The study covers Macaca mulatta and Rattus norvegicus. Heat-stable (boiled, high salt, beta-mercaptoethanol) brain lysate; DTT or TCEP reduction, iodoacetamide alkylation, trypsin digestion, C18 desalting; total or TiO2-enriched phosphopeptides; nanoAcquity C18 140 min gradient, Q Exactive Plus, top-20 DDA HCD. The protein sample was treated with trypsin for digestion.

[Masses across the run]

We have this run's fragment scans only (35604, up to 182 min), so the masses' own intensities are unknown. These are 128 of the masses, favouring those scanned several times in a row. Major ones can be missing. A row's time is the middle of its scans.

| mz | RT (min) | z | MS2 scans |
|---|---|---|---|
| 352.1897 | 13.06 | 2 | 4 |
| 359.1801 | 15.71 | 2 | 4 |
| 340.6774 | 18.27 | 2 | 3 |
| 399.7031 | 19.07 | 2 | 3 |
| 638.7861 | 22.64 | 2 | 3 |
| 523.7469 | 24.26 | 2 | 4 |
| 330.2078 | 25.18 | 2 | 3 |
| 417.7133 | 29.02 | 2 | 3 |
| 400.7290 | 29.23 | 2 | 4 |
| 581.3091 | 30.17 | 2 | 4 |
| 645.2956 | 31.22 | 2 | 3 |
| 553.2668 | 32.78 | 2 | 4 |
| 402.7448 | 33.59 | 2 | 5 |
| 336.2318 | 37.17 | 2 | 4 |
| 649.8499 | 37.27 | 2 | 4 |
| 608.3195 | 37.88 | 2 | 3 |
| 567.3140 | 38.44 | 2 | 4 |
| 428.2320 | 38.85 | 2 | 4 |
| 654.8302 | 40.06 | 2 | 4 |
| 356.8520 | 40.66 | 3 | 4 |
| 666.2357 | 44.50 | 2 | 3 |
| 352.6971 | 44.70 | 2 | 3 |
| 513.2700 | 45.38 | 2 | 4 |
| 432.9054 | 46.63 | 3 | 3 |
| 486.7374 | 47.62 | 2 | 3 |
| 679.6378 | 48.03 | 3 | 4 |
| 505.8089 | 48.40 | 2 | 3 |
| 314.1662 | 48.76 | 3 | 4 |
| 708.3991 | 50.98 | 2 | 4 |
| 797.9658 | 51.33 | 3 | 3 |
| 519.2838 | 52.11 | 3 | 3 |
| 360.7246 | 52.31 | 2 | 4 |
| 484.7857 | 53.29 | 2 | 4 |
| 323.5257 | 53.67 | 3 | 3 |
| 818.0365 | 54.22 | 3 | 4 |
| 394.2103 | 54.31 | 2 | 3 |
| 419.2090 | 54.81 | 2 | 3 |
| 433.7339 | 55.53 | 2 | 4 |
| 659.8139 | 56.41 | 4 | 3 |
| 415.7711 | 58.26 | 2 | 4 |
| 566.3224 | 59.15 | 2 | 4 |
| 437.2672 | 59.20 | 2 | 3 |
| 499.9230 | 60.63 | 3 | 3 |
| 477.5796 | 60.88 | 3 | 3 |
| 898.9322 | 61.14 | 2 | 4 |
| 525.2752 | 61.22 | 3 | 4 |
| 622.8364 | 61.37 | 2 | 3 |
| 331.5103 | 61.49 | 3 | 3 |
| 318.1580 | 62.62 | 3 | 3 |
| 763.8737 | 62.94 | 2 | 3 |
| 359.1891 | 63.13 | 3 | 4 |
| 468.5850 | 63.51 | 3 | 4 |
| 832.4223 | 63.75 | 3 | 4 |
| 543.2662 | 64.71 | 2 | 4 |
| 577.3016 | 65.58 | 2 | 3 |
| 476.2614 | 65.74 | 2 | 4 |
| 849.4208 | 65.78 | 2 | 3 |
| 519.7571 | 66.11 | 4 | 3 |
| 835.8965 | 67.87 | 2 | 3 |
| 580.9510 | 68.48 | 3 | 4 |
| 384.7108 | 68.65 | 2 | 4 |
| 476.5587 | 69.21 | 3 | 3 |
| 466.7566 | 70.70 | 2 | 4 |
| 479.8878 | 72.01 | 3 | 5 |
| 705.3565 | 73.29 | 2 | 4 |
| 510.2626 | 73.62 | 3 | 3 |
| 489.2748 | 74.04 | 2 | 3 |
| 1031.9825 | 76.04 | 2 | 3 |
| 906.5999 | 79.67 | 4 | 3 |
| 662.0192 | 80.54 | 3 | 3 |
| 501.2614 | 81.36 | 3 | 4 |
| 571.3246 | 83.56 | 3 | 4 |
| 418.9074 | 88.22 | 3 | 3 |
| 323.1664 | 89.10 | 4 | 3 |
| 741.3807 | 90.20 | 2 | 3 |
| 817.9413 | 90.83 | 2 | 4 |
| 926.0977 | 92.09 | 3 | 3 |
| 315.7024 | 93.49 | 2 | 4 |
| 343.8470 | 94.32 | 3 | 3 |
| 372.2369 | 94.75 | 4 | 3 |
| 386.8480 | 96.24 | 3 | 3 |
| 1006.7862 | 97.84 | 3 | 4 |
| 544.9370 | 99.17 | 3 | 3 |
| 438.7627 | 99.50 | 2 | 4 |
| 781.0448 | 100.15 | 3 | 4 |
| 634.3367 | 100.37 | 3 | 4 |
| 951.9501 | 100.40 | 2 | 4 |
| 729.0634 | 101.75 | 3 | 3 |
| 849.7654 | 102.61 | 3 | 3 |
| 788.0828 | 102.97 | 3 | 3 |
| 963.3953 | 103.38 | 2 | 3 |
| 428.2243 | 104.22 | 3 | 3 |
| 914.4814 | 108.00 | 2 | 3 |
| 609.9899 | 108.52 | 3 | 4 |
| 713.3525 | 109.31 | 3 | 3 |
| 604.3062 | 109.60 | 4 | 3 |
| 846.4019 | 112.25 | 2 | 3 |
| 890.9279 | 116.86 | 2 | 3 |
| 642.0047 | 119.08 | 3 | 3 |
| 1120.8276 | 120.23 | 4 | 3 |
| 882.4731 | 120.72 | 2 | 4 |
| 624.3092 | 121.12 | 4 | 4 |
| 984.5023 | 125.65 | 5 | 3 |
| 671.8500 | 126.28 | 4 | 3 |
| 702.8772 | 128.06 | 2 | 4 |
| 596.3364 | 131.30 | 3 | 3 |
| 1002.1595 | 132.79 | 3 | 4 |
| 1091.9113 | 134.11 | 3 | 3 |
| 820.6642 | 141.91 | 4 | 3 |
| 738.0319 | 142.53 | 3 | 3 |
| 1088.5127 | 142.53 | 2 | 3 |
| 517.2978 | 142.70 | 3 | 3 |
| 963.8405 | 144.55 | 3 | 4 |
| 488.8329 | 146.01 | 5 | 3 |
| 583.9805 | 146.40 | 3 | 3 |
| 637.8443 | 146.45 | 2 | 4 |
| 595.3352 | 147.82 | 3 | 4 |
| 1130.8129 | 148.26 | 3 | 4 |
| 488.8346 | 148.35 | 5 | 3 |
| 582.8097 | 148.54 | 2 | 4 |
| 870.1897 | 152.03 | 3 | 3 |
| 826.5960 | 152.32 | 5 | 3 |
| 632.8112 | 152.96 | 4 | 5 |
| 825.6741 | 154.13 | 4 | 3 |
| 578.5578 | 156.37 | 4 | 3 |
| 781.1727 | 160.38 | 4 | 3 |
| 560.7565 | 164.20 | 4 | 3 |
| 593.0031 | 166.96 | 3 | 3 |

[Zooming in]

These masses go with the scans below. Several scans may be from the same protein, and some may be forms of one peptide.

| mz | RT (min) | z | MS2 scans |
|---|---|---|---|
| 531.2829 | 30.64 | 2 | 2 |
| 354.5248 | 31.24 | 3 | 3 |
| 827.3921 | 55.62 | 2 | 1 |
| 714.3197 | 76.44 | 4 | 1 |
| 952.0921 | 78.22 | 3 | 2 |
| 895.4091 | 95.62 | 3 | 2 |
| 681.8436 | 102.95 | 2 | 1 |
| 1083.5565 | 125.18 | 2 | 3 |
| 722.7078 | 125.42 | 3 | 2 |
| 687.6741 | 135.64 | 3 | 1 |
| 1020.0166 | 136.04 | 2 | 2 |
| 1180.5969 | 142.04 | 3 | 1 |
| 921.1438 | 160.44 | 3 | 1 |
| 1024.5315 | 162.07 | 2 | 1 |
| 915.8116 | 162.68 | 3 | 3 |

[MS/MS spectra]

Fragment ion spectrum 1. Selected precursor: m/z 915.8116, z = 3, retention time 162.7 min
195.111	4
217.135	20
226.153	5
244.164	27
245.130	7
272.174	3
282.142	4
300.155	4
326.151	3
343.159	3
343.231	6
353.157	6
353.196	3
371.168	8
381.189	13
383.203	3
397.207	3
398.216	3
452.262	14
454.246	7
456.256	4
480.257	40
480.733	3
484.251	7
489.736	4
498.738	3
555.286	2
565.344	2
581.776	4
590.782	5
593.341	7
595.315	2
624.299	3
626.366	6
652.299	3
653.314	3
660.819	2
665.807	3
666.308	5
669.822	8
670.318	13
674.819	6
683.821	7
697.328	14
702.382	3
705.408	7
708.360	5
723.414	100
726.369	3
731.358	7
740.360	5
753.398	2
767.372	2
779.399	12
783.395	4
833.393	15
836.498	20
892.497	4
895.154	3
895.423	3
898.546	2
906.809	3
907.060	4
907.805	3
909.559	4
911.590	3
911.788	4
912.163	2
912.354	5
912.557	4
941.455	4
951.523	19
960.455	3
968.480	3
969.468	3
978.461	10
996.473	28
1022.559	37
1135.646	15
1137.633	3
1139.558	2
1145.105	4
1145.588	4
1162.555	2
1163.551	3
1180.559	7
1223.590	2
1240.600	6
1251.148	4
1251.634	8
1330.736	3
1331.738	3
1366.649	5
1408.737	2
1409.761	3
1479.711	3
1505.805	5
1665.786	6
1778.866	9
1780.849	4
Proposed peptide: LMPPMKNEPTTPSWLADIPPWVPK
Probability correct: 99%
Protein: Microtubule associated protein 1A (EGK_17426, G7MX09)
Labelled peaks: {"195.111": "internal PP", "217.135": "a2", "226.153": "y2-18", "244.164": "y2", "245.130": "b2", "282.142": "internal PTT-18", "300.155": "internal PTT", "326.151": "internal MPP", "343.231": "y3", "353.157": "internal PSW-18", "371.168": "internal PSW", "381.189": "internal PPW", "383.203": "internal PWV", "397.207": "internal PTTP", "454.246": "internal PPMK", "480.257": "internal PPWV", "484.251": "internal PSWL", "555.286": "internal PSWLA", "626.366": "y5", "660.819": "b12-17(2+)", "670.318": "internal PTTPSW", "697.328": "internal PPMKNE", "723.414": "y6", "753.398": "y13(2+)", "836.498": "y7", "941.455": "b8", "951.523": "y8", "1022.559": "y9", "1135.646": "y10", "1139.558": "b10", "1145.588": "y20-17(2+)", "1240.600": "b11", "1251.148": "y22(2+)", "1251.634": "b22(2+)", "1408.737": "y12", "1505.805": "y13"}

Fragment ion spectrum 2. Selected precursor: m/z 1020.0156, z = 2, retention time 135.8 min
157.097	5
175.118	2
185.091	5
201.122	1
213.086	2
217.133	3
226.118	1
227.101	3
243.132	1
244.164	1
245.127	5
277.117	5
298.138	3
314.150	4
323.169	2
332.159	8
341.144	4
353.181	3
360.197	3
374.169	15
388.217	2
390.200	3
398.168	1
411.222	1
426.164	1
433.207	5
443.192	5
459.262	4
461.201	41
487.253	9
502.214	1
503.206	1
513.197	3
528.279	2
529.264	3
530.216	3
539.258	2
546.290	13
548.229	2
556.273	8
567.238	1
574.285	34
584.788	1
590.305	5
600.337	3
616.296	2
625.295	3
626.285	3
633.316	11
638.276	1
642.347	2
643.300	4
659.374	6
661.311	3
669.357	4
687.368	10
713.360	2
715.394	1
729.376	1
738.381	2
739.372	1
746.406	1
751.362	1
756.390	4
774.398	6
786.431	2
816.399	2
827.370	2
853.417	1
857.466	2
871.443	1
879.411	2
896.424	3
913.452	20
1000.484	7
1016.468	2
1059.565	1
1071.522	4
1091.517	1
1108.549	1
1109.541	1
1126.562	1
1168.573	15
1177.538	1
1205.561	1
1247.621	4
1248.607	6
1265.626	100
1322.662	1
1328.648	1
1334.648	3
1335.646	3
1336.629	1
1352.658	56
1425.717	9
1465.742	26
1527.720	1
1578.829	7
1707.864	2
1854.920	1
Proposed peptide: SPFEIISPPASPPEMVGQR
Probability correct: 99%
Protein: Microtubule associated protein 1A (EGK_17426, G7MX09)
Labelled peaks: {"157.097": "a2", "175.118": "y1", "185.091": "b2", "201.122": "internal IS", "217.133": "internal PF-28", "227.101": "internal PE", "243.132": "internal EI", "245.127": "internal PF", "277.117": "internal FE", "314.150": "b3-18", "332.159": "b3", "353.181": "internal SPPA", "360.197": "y3", "374.169": "internal PFE", "390.200": "internal FEI", "433.207": "a4", "443.192": "b4-18", "459.262": "y4", "461.201": "b4", "487.253": "internal PFEI", "546.290": "a5", "556.273": "b5-18", "574.285": "b5", "584.788": "y11(2+)", "590.305": "y5", "600.337": "internal PFEII", "633.316": "y12(2+)", "659.374": "a6", "669.357": "b6-18", "687.368": "b6", "746.406": "a7", "756.390": "b7-18", "774.398": "b7", "816.399": "y7", "896.424": "y8-17", "913.452": "y8", "1000.484": "y9", "1071.522": "y10", "1168.573": "y11", "1247.621": "y12-18", "1248.607": "y12-17", "1265.626": "y12", "1334.648": "y13-18", "1335.646": "y13-18 13C", "1352.658": "y13", "1465.742": "y14", "1578.829": "y15", "1707.864": "y16", "1854.920": "y17"}

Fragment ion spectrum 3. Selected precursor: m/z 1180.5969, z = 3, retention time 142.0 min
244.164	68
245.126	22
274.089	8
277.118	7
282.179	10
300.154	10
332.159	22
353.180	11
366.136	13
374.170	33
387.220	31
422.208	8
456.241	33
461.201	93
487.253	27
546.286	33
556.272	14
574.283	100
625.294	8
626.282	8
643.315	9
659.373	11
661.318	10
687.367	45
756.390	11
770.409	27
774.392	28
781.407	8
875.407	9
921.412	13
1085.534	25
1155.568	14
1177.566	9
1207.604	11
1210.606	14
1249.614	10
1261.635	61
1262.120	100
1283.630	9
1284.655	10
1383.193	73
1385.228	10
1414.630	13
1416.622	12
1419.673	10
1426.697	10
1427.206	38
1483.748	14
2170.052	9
Proposed peptide: SPFEIISPPASPPEMVGQRVPSAPGQ(+0.98)ESPIPDPK
Probability correct: 25%
Runners-up: SPFEIISPPASPPEMVGQ(+0.98)RVPSAPGQESPIPDPK (confidence 25%)
Same sequence; the site is what is uncertain.
Protein: Microtubule associated protein 1A (EGK_17426, G7MX09), if the peptide is right
Labelled peaks under the best match: {"244.164": "y2", "245.126": "internal PF", "277.118": "internal FE", "332.159": "b3", "353.180": "internal SPPA", "374.170": "internal PFE", "456.241": "y4", "461.201": "b4", "487.253": "internal PFEI", "546.286": "a5", "556.272": "b5-18", "574.283": "b5", "659.373": "a6", "687.367": "b6", "756.390": "b7-18", "774.392": "b7", "1207.604": "y23(2+)", "1427.206": "y28(2+)", "1483.748": "y29(2+)"}

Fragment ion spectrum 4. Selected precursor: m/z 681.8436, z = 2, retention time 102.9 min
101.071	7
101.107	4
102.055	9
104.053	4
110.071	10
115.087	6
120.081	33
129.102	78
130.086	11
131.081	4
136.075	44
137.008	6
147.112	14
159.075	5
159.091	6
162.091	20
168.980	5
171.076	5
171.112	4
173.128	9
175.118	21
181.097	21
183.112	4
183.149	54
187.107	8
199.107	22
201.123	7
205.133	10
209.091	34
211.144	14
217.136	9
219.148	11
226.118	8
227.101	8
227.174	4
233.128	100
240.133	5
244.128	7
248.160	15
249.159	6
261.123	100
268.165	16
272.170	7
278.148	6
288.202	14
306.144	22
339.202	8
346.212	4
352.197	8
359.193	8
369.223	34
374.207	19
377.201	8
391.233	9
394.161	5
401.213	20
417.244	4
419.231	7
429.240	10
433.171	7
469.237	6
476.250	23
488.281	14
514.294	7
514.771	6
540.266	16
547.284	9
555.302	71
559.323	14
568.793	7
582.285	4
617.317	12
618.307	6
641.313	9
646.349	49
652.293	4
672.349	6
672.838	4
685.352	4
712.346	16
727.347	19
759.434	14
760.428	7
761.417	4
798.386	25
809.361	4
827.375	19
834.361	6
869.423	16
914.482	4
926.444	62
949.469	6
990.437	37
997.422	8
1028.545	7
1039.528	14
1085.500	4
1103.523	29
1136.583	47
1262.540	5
Proposed peptide: EPPLGAAGDWPPR
Probability correct: 99%
Protein: Microtubule associated protein 1A (EGK_17426, G7MX09)
Labelled peaks: {"102.055": "a1", "159.091": "imm(W)", "175.118": "y1", "199.107": "a2", "209.091": "b2-18", "227.101": "b2", "268.165": "internal PLG", "272.170": "y2", "306.144": "b3-18", "339.202": "internal PLGA", "352.197": "y3-17", "369.223": "y3", "419.231": "b4-18", "476.250": "b5-18", "547.284": "b6-18", "555.302": "y4", "568.793": "y11(2+)", "617.317": "y12(2+)", "672.838": "precursor-18(2+)", "727.347": "y6", "798.386": "y7", "869.423": "y8", "926.444": "y9", "1039.528": "y10", "1136.583": "y11"}

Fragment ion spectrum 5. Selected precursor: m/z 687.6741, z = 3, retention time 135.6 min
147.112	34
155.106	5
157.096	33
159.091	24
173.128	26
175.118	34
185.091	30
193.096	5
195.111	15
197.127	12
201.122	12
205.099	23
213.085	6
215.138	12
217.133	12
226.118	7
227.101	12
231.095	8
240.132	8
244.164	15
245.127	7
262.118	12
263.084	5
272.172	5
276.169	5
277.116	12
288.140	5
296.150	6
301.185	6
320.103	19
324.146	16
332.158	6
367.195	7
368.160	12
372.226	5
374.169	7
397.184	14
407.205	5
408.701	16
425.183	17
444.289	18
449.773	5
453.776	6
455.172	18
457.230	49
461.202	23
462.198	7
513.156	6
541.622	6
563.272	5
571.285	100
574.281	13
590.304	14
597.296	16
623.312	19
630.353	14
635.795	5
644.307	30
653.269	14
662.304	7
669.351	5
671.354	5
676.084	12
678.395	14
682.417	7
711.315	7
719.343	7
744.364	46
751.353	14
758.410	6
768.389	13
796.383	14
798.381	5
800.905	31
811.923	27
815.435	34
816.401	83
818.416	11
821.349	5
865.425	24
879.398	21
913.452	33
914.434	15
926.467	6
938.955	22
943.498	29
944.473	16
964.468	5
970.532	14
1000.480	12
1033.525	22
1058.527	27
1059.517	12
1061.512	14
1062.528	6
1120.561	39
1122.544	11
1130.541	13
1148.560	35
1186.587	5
Proposed peptide: no confident match

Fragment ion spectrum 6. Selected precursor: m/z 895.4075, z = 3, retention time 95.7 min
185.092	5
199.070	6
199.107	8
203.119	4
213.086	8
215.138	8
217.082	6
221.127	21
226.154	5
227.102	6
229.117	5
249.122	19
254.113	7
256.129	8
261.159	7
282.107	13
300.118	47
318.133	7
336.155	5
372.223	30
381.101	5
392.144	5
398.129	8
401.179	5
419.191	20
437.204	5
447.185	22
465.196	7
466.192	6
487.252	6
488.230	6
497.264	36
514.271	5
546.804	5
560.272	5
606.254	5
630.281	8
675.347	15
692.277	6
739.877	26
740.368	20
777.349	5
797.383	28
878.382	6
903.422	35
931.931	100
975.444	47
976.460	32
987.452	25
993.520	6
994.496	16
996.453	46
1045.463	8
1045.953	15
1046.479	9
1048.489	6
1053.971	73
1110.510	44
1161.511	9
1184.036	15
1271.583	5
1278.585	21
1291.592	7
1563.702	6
Proposed peptide: ESTFLDEGPDDEQEVPPREHTTR
Probability correct: 99%
Protein: Microtubule associated protein 1A (EGK_17426, G7MX09)
Labelled peaks: {"185.092": "internal PD-28", "199.070": "b2-18", "213.086": "internal PD", "217.082": "b2", "229.117": "internal LD", "249.122": "y4-17(2+)", "261.159": "internal FL", "300.118": "b3-18", "318.133": "b3", "336.155": "internal STF", "437.204": "a4", "447.185": "b4-18", "465.196": "b4", "497.264": "y8(2+)", "514.271": "y4", "546.804": "y9(2+)", "560.272": "b5-18", "675.347": "y11(2+)", "739.877": "y12(2+)", "797.383": "y13(2+)", "903.422": "y15(2+)", "931.931": "y16(2+)", "987.452": "y17-18(2+)", "993.520": "y8", "996.453": "y17(2+)", "1045.463": "y18-17(2+)", "1053.971": "y18(2+)", "1110.510": "y19(2+)", "1184.036": "y20(2+)"}

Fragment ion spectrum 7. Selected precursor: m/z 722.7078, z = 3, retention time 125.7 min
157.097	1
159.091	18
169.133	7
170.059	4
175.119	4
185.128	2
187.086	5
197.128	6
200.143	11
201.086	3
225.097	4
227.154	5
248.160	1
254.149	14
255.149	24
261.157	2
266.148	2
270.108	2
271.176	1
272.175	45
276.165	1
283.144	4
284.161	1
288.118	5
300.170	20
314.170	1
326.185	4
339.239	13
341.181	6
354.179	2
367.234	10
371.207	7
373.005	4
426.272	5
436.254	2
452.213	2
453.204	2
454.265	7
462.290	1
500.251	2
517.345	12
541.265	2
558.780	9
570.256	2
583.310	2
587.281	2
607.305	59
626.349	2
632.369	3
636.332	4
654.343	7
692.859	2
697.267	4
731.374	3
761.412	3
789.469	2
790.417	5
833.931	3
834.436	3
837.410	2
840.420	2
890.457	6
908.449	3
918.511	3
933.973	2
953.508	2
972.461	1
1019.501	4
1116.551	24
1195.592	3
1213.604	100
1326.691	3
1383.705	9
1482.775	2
Proposed peptide: WLAESPVGLPPEEEDKLTR
Probability correct: 99%
Protein: Microtubule associated protein 1A (EGK_17426, G7MX09)
Labelled peaks: {"157.097": "internal VG", "159.091": "imm(W)", "169.133": "internal PV-28", "175.119": "y1", "185.128": "internal LA", "197.128": "internal PV", "201.086": "internal AE", "254.149": "internal PVG", "266.148": "internal SPV-18", "270.108": "internal AES-18", "272.175": "a2", "276.165": "y2", "284.161": "internal SPV", "288.118": "internal AES", "300.170": "b2", "314.170": "internal LAE", "341.181": "internal SPVG", "367.234": "internal PVGL", "371.207": "b3", "500.251": "b4", "517.345": "y4", "558.780": "y9(2+)", "587.281": "b5", "607.305": "y10(2+)", "632.369": "y5", "697.267": "internal PPEEED", "761.412": "y6", "790.417": "y14(2+)", "833.931": "y15(2+)", "834.436": "y15(2+) 13C", "840.420": "b8", "890.457": "y7", "933.973": "y17(2+)", "953.508": "b9", "1019.501": "y8", "1116.551": "y9", "1195.592": "y10-18", "1213.604": "y10", "1326.691": "y11", "1383.705": "y12", "1482.775": "y13"}

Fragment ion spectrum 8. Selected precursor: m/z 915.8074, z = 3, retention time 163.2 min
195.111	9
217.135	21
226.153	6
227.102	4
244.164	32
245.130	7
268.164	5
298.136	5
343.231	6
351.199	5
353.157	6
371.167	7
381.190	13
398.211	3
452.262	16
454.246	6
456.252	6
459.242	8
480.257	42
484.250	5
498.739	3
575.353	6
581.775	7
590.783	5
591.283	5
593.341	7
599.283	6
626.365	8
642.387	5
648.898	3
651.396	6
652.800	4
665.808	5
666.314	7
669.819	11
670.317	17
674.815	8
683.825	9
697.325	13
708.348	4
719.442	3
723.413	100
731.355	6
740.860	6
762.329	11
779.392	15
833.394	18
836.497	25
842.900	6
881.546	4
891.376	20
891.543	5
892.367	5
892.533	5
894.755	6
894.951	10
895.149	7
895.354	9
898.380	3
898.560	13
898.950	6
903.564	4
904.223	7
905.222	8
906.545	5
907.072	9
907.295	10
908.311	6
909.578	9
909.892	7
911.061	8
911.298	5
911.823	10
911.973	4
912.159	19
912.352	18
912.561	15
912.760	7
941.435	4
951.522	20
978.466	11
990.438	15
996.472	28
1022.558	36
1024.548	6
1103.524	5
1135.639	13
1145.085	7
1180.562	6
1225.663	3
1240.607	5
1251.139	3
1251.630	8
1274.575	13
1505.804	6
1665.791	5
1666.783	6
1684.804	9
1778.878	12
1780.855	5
Same precursor as scan 1. Recurring here: that scan's y5, y6, y7, y8, y9, y10, y13 and y22(2+).
Proposed peptide: LMPPMKNEPTTPSWLADIPPWVPK
Probability correct: 90%
Protein: Microtubule associated protein 1A (EGK_17426, G7MX09)
Labelled peaks: {"217.135": "a2", "226.153": "y2-18", "244.164": "y2", "245.130": "b2", "343.231": "y3", "353.157": "internal PSW-18", "371.167": "internal PSW", "381.190": "internal PPW", "454.246": "internal PPMK", "480.257": "internal PPWV", "484.250": "internal PSWL", "626.365": "y5", "670.317": "internal PTTPSW", "697.325": "internal PPMKNE", "723.413": "y6", "836.497": "y7", "951.522": "y8", "1022.558": "y9", "1135.639": "y10", "1145.085": "y20-18(2+)", "1240.607": "b11", "1251.139": "y22(2+)", "1251.630": "b22(2+)", "1505.804": "y13"}

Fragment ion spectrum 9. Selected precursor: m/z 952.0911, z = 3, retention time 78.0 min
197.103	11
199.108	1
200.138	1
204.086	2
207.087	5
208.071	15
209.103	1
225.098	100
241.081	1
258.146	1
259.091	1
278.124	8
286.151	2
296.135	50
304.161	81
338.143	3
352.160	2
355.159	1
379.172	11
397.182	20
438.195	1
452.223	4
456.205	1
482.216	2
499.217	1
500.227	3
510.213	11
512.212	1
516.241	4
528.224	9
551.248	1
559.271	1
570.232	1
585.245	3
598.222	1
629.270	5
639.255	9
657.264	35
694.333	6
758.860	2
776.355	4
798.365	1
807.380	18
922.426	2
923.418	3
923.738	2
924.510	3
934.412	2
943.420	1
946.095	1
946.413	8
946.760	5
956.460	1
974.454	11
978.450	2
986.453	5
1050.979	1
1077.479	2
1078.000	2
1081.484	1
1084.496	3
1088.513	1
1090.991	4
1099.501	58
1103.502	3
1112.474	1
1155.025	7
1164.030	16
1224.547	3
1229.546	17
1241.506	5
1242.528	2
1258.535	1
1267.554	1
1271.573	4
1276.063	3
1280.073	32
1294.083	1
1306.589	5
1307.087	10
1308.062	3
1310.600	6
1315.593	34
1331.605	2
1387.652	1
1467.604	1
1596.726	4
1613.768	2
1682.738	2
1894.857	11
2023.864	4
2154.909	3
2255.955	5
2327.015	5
Proposed peptide: SHATMEPEQTEPEQREPTPYPDER
Probability correct: 99%
Protein: Microtubule associated protein 1A (EGK_17426, G7MX09)
Labelled peaks: {"197.103": "a2", "199.108": "internal PT", "207.087": "b2-18", "209.103": "internal HA", "225.098": "b2", "278.124": "b3-18", "286.151": "y2-18", "296.135": "b3", "304.161": "y2", "355.159": "internal PEQ", "379.172": "b4-18", "397.182": "b4", "499.217": "y4-17", "500.227": "a5", "510.213": "b5-18", "516.241": "y4", "528.224": "b5", "629.270": "a6", "639.255": "b6-18", "657.264": "b6", "694.333": "y11(2+)", "758.860": "y12(2+)", "776.355": "y6", "798.365": "y13-18(2+)", "807.380": "y13(2+)", "922.426": "y15(2+)", "946.095": "precursor-18(3+)", "946.413": "precursor-17(3+)", "956.460": "y8-18", "974.454": "y8", "986.453": "y16(2+)", "1050.979": "y17(2+)", "1090.991": "y18-17(2+)", "1099.501": "y18(2+)", "1103.502": "y9", "1112.474": "b10", "1155.025": "y19-18(2+)", "1164.030": "y19(2+)", "1229.546": "y20(2+)", "1241.506": "b11", "1267.554": "b22-17(2+)", "1271.573": "y21-17(2+)", "1276.063": "b22(2+)", "1280.073": "y21(2+)", "1306.589": "y22-18(2+)", "1307.087": "y22-17(2+)", "1315.593": "y22(2+)", "1387.652": "y11", "1467.604": "b13", "1596.726": "y13-17", "1613.768": "y13", "2327.015": "y19"}

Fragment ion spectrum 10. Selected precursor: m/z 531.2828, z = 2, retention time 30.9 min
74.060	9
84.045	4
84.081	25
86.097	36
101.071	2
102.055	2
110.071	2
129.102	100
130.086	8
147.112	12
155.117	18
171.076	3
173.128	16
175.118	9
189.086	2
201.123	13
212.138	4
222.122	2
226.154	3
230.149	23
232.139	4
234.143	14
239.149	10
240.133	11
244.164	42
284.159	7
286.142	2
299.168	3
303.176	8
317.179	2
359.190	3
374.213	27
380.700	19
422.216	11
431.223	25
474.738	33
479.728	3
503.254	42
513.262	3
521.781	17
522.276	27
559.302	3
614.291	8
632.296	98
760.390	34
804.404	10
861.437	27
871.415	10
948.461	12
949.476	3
Proposed peptide: LSTKEEAAGR
Probability correct: 99%
Protein: Microtubule associated protein 1A (EGK_17426, G7MX09)
Labelled peaks: {"74.060": "imm(T)", "84.045": "imm(E-18)", "84.081": "imm(K-17)", "86.097": "imm(L/I)", "102.055": "imm(E)", "171.076": "internal ST-18", "173.128": "a2", "175.118": "y1", "189.086": "internal ST", "201.123": "b2", "212.138": "internal TK-18", "230.149": "internal TK", "232.139": "y2", "284.159": "b3-18", "299.168": "internal STK-18", "303.176": "y3", "317.179": "internal STK", "359.190": "internal TKE", "374.213": "y4", "380.700": "y7(2+)", "422.216": "y8-18(2+)", "431.223": "y8(2+)", "474.738": "y9(2+)", "503.254": "y5", "522.276": "precursor-18(2+)", "559.302": "b5", "614.291": "y6-18", "632.296": "y6", "760.390": "y7", "861.437": "y8", "948.461": "y9"}

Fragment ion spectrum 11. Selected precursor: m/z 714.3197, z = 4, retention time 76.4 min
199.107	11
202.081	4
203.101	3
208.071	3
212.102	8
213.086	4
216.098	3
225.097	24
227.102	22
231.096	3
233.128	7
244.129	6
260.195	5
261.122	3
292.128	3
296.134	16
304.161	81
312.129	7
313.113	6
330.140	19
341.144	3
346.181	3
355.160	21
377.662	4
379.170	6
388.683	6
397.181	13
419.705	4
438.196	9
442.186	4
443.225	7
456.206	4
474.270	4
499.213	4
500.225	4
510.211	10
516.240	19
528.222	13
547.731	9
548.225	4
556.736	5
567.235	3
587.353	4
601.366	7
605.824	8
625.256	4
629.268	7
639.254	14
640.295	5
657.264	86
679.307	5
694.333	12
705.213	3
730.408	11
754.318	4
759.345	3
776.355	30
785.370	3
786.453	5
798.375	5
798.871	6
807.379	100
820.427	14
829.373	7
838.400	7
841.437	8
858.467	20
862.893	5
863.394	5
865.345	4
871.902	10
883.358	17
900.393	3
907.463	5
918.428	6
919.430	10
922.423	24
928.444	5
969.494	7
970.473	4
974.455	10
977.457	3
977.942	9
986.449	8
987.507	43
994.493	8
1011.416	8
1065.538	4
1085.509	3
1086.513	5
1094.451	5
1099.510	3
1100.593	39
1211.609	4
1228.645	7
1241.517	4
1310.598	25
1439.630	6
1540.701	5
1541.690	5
Same neutral mass as scan 9, at another charge, but 2 min earlier. The peaks in common include that scan's y4, y6, y8, y11(2+), y13(2+), y15(2+), y16(2+) and y18(2+).
Proposed peptide: SHATMEPEQTEPEQREPTPYPDER
Probability correct: 99%
Protein: Microtubule associated protein 1A (EGK_17426, G7MX09)
Labelled peaks: {"199.107": "internal PT", "203.101": "internal TE-28", "213.086": "internal PD", "225.097": "b2", "227.102": "internal EP", "231.096": "internal TE", "233.128": "internal PY-28", "261.122": "internal PY", "296.134": "b3", "304.161": "y2", "355.160": "internal PEQ", "377.662": "b7(2+)", "379.170": "b4-18", "388.683": "y6(2+)", "397.181": "b4", "442.186": "b8(2+)", "456.206": "internal PEQT", "499.213": "y4-17", "500.225": "a5", "510.211": "b5-18", "516.240": "y4", "528.222": "b5", "547.731": "b10-18(2+)", "548.225": "b10-17(2+)", "556.736": "b10(2+)", "629.268": "a6", "639.254": "b6-18", "657.264": "b6", "679.307": "y5", "694.333": "y11(2+)", "754.318": "b7", "776.355": "y6", "798.375": "y13-18(2+)", "798.871": "y13-17(2+)", "807.379": "y13(2+)", "862.893": "y14-18(2+)", "863.394": "y14-17(2+)", "865.345": "b8-18", "871.902": "y14(2+)", "883.358": "b8", "922.423": "y15(2+)", "974.455": "y8", "977.942": "y16-17(2+)", "986.449": "y16(2+)", "1011.416": "b9", "1094.451": "b10-18", "1099.510": "y18(2+)", "1241.517": "b11"}

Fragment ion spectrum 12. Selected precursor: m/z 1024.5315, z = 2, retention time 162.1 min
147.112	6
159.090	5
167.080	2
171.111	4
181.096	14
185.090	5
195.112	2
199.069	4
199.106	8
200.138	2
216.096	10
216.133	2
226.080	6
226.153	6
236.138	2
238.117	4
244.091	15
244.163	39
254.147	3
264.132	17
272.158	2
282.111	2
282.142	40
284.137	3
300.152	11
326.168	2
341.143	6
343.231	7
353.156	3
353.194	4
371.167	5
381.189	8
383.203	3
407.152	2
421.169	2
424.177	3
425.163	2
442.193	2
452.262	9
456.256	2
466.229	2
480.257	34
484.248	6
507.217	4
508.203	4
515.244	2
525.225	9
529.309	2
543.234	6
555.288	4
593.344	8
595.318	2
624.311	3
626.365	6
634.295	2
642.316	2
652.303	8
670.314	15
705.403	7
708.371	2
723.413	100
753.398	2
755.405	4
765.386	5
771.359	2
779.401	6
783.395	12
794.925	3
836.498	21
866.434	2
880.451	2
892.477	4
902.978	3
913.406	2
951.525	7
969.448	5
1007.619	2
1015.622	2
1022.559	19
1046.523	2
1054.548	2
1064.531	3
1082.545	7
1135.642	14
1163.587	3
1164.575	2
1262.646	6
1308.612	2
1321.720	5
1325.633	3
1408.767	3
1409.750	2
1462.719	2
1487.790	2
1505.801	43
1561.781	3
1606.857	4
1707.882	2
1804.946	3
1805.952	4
Against scan 8, this peptide measures about 697.35 Da lighter. Recurring here: that scan's y3, y5, y6, y7, y8, y9, y10 and y13.
Proposed peptide: NEPTTPSWLADIPPWVPK
Probability correct: 99%
Protein: Microtubule associated protein 1A (EGK_17426, G7MX09)
Labelled peaks: {"147.112": "y1", "159.090": "imm(W)", "167.080": "internal PS-18", "171.111": "internal PT-28", "181.096": "internal PT-18", "185.090": "internal PS", "195.112": "internal PP", "199.106": "internal PT", "216.096": "a2", "226.080": "b2-18", "226.153": "y2-18", "244.091": "b2", "244.163": "y2", "282.142": "internal PTT-18", "284.137": "internal PW", "300.152": "internal PTT", "326.168": "internal DIP", "341.143": "b3", "343.231": "y3", "353.156": "internal PSW-18", "371.167": "internal PSW", "381.189": "internal PPW", "383.203": "internal PWV", "424.177": "b4-18", "425.163": "b4-17", "442.193": "b4", "480.257": "internal PPWV", "484.248": "internal PSWL", "515.244": "a5", "525.225": "b5-18", "529.309": "y4", "543.234": "b5", "555.288": "internal PSWLA", "626.365": "y5", "670.314": "internal PTTPSW", "723.413": "y6", "753.398": "y13(2+)", "794.925": "y14-18(2+)", "836.498": "y7", "902.978": "y16(2+)", "913.406": "b8", "951.525": "y8", "1022.559": "y9", "1135.642": "y10", "1308.612": "b12-17", "1321.720": "y11", "1325.633": "b12", "1408.767": "y12", "1487.790": "y13-18", "1505.801": "y13", "1606.857": "y14", "1707.882": "y15", "1804.946": "y16", "1805.952": "y16 13C"}

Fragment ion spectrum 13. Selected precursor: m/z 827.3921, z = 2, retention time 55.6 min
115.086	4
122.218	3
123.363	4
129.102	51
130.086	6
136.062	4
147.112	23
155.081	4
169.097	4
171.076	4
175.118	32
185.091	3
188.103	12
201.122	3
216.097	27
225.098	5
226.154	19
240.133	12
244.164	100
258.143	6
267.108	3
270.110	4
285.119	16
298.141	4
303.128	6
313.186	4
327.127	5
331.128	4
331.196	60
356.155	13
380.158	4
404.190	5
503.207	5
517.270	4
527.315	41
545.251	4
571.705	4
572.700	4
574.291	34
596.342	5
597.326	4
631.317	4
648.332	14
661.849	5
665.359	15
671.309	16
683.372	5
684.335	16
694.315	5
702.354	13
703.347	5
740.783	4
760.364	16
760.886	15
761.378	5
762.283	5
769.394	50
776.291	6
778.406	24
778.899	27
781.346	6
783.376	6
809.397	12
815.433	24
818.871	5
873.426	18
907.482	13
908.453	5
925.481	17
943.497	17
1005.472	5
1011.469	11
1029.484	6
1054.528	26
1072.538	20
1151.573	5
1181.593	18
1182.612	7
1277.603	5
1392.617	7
Proposed peptide: NTSAEKELSS(+79.97)PVSPK
Probability correct: 98%
Protein: Microtubule associated protein 1A (EGK_17426, G7MX09)
Labelled peaks: {"129.102": "y1-18", "130.086": "y1-17", "147.112": "y1", "185.091": "internal SP", "188.103": "a2", "201.122": "internal LS", "216.097": "b2", "226.154": "y2-18", "240.133": "internal EK-18", "244.164": "y2", "258.143": "internal EK", "285.119": "b3-18", "303.128": "b3", "313.186": "y3-18", "331.196": "y3", "356.155": "b4-18", "503.207": "b5", "527.315": "y5", "596.342": "y6-98", "683.372": "y7-98", "694.315": "y6", "781.346": "y7", "818.871": "precursor-17(2+)", "873.426": "b8", "1029.484": "b10-98", "1151.573": "y10"}

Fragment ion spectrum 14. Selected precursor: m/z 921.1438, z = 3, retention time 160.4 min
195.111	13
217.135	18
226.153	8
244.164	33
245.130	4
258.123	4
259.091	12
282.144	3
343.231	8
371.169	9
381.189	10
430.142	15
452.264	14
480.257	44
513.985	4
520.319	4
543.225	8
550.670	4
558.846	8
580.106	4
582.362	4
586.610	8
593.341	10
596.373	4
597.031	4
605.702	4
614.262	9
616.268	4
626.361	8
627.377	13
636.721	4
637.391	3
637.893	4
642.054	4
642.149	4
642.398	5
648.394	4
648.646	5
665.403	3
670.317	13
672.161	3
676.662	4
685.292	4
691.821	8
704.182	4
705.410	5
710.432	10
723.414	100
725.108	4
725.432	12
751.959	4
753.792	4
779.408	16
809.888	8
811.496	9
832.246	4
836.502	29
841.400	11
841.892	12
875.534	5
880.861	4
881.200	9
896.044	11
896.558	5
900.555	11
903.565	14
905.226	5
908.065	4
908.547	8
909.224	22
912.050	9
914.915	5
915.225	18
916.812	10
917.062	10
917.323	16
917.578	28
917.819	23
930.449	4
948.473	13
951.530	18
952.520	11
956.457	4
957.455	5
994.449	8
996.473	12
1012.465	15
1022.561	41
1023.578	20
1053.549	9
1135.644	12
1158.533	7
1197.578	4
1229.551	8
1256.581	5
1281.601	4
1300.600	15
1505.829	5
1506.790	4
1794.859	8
Against scan 1, this peptide measures about 16.00 Da heavier. The peaks in common include scan 1's y3, y5, y6, y7, y8, y9, y10 and y13. Shifted by that mass: scan 1's b8 to 957.455, b11 to 1256.581.
Proposed peptide: LMPPM(+15.99)KNEPTTPSWLADIPPWVPK
Probability correct: 85%
Protein: Microtubule associated protein 1A (EGK_17426, G7MX09)
Labelled peaks: {"217.135": "a2", "226.153": "y2-18", "244.164": "y2", "245.130": "b2", "343.231": "y3", "371.169": "internal PSW", "381.189": "internal PPW", "480.257": "internal PPWV", "616.268": "internal PM(+15.99)KNE", "626.361": "y5", "670.317": "internal PTTPSW", "723.414": "y6", "836.502": "y7", "951.530": "y8", "957.455": "b8", "1022.561": "y9", "1135.644": "y10", "1256.581": "b11", "1505.829": "y13"}

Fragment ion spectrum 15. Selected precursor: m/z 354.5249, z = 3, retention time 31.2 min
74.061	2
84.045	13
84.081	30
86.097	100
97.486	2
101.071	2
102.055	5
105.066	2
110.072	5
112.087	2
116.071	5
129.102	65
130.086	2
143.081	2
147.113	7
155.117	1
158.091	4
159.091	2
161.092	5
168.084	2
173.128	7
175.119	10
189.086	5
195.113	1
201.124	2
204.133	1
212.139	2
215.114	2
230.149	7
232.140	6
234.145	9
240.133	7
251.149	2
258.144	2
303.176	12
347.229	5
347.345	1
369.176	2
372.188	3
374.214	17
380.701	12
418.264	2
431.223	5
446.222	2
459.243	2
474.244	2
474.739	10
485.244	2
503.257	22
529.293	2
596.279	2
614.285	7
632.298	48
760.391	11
The same neutral mass as scan 10, in a different charge state and at about the same time. Shared peaks include that scan's y3, y4, y5, y6, y7, y7(2+), y8(2+) and y9(2+).
Proposed peptide: LSTKEEAAGR
Probability correct: 99%
Protein: Microtubule associated protein 1A (EGK_17426, G7MX09)
Labelled peaks: {"74.061": "imm(T)", "84.045": "imm(E-18)", "84.081": "imm(K-17)", "86.097": "imm(L/I)", "102.055": "imm(E)", "112.087": "imm(R-17)", "143.081": "internal AA", "158.091": "y1-17", "161.092": "internal ST-28", "173.128": "a2", "175.119": "y1", "189.086": "internal ST", "201.124": "b2", "212.139": "internal TK-18", "215.114": "y2-17", "230.149": "internal TK", "232.140": "y2", "240.133": "internal KE-18", "258.144": "internal KE", "303.176": "y3", "372.188": "y7-17(2+)", "374.214": "y4", "380.701": "y7(2+)", "431.223": "y8(2+)", "446.222": "internal STKE", "474.739": "y9(2+)", "485.244": "y5-18", "503.257": "y5", "614.285": "y6-18", "632.298": "y6", "760.391": "y7"}

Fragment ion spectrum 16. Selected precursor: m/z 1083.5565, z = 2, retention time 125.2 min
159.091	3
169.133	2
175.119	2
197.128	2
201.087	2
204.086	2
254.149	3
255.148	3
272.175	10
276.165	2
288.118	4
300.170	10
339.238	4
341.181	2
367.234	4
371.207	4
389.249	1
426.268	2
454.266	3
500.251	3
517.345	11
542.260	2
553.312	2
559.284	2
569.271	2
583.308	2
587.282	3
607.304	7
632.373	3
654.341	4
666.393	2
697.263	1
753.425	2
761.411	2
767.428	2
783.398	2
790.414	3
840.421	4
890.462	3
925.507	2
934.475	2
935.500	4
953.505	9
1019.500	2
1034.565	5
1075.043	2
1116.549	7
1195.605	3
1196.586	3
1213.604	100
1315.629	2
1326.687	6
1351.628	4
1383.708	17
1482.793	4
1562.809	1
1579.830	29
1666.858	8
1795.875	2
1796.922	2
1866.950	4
The same neutral mass as scan 7, at another charge and at about the same time. Recurring here: that scan's y8, y9, y10, y10(2+), y11, y12, y13 and y14(2+).
Proposed peptide: WLAESPVGLPPEEEDKLTR
Probability correct: 99%
Protein: Microtubule associated protein 1A (EGK_17426, G7MX09)
Labelled peaks: {"159.091": "imm(W)", "169.133": "internal PV-28", "175.119": "y1", "197.128": "internal PV", "201.087": "internal AE", "254.149": "internal PVG", "272.175": "a2", "276.165": "y2", "288.118": "internal AES", "300.170": "b2", "341.181": "internal SPVG", "367.234": "internal PVGL", "371.207": "b3", "389.249": "y3", "500.251": "b4", "517.345": "y4", "559.284": "a5", "569.271": "b5-18", "587.282": "b5", "607.304": "y10(2+)", "632.373": "y5", "697.263": "internal PPEEED", "761.411": "y6", "783.398": "b7", "790.414": "y14(2+)", "840.421": "b8", "890.462": "y7", "925.507": "a9", "935.500": "b9-18", "953.505": "b9", "1019.500": "y8", "1075.043": "precursor-17(2+)", "1116.549": "y9", "1195.605": "y10-18", "1196.586": "y10-17", "1213.604": "y10", "1326.687": "y11", "1383.708": "y12", "1482.793": "y13", "1562.809": "y14-17", "1579.830": "y14", "1666.858": "y15", "1866.950": "y17"}

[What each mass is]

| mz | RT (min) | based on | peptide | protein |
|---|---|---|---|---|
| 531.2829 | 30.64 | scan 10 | LSTKEEAAGR | Microtubule associated protein 1A (G7MX09) |
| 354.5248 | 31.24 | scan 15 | LSTKEEAAGR | Microtubule associated protein 1A (G7MX09) |
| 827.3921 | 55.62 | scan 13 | NTSAEKELSS(+79.97)PVSPK | Microtubule associated protein 1A (G7MX09) |
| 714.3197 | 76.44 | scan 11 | SHATMEPEQTEPEQREPTPYPDER | Microtubule associated protein 1A (G7MX09) |
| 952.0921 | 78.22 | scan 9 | SHATMEPEQTEPEQREPTPYPDER | Microtubule associated protein 1A (G7MX09) |
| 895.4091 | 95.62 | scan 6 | ESTFLDEGPDDEQEVPPREHTTR | Microtubule associated protein 1A (G7MX09) |
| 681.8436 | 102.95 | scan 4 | EPPLGAAGDWPPR | Microtubule associated protein 1A (G7MX09) |
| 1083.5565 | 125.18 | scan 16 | WLAESPVGLPPEEEDKLTR | Microtubule associated protein 1A (G7MX09) |
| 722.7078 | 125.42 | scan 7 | WLAESPVGLPPEEEDKLTR | Microtubule associated protein 1A (G7MX09) |
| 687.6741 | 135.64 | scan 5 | unknown | - |
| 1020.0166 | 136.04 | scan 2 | SPFEIISPPASPPEMVGQR | Microtubule associated protein 1A (G7MX09) |
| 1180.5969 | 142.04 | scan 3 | SPFEIISPPASPPEMVGQRVPSAPGQ(+0.98)ESPIPDPK (only a guess) | Microtubule associated protein 1A (G7MX09), if the peptide is right |
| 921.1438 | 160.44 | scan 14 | LMPPM(+15.99)KNEPTTPSWLADIPPWVPK | Microtubule associated protein 1A (G7MX09) |
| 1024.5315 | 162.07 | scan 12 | NEPTTPSWLADIPPWVPK | Microtubule associated protein 1A (G7MX09) |
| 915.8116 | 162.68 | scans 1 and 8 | LMPPMKNEPTTPSWLADIPPWVPK | Microtubule associated protein 1A (G7MX09) |

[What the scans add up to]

- Scans 1, 2, 4, 6, 7, 8, 9, 10, 11, 12, 13, 14, 15 and 16: 9 peptides of Microtubule associated protein 1A (EGK_17426, G7MX09). These scans cover residues 2007-2029, 2053-2090, 2106-2129, 2221-2244 and 2268-2305 of its 2992 residues. Scan 3 may belong here too.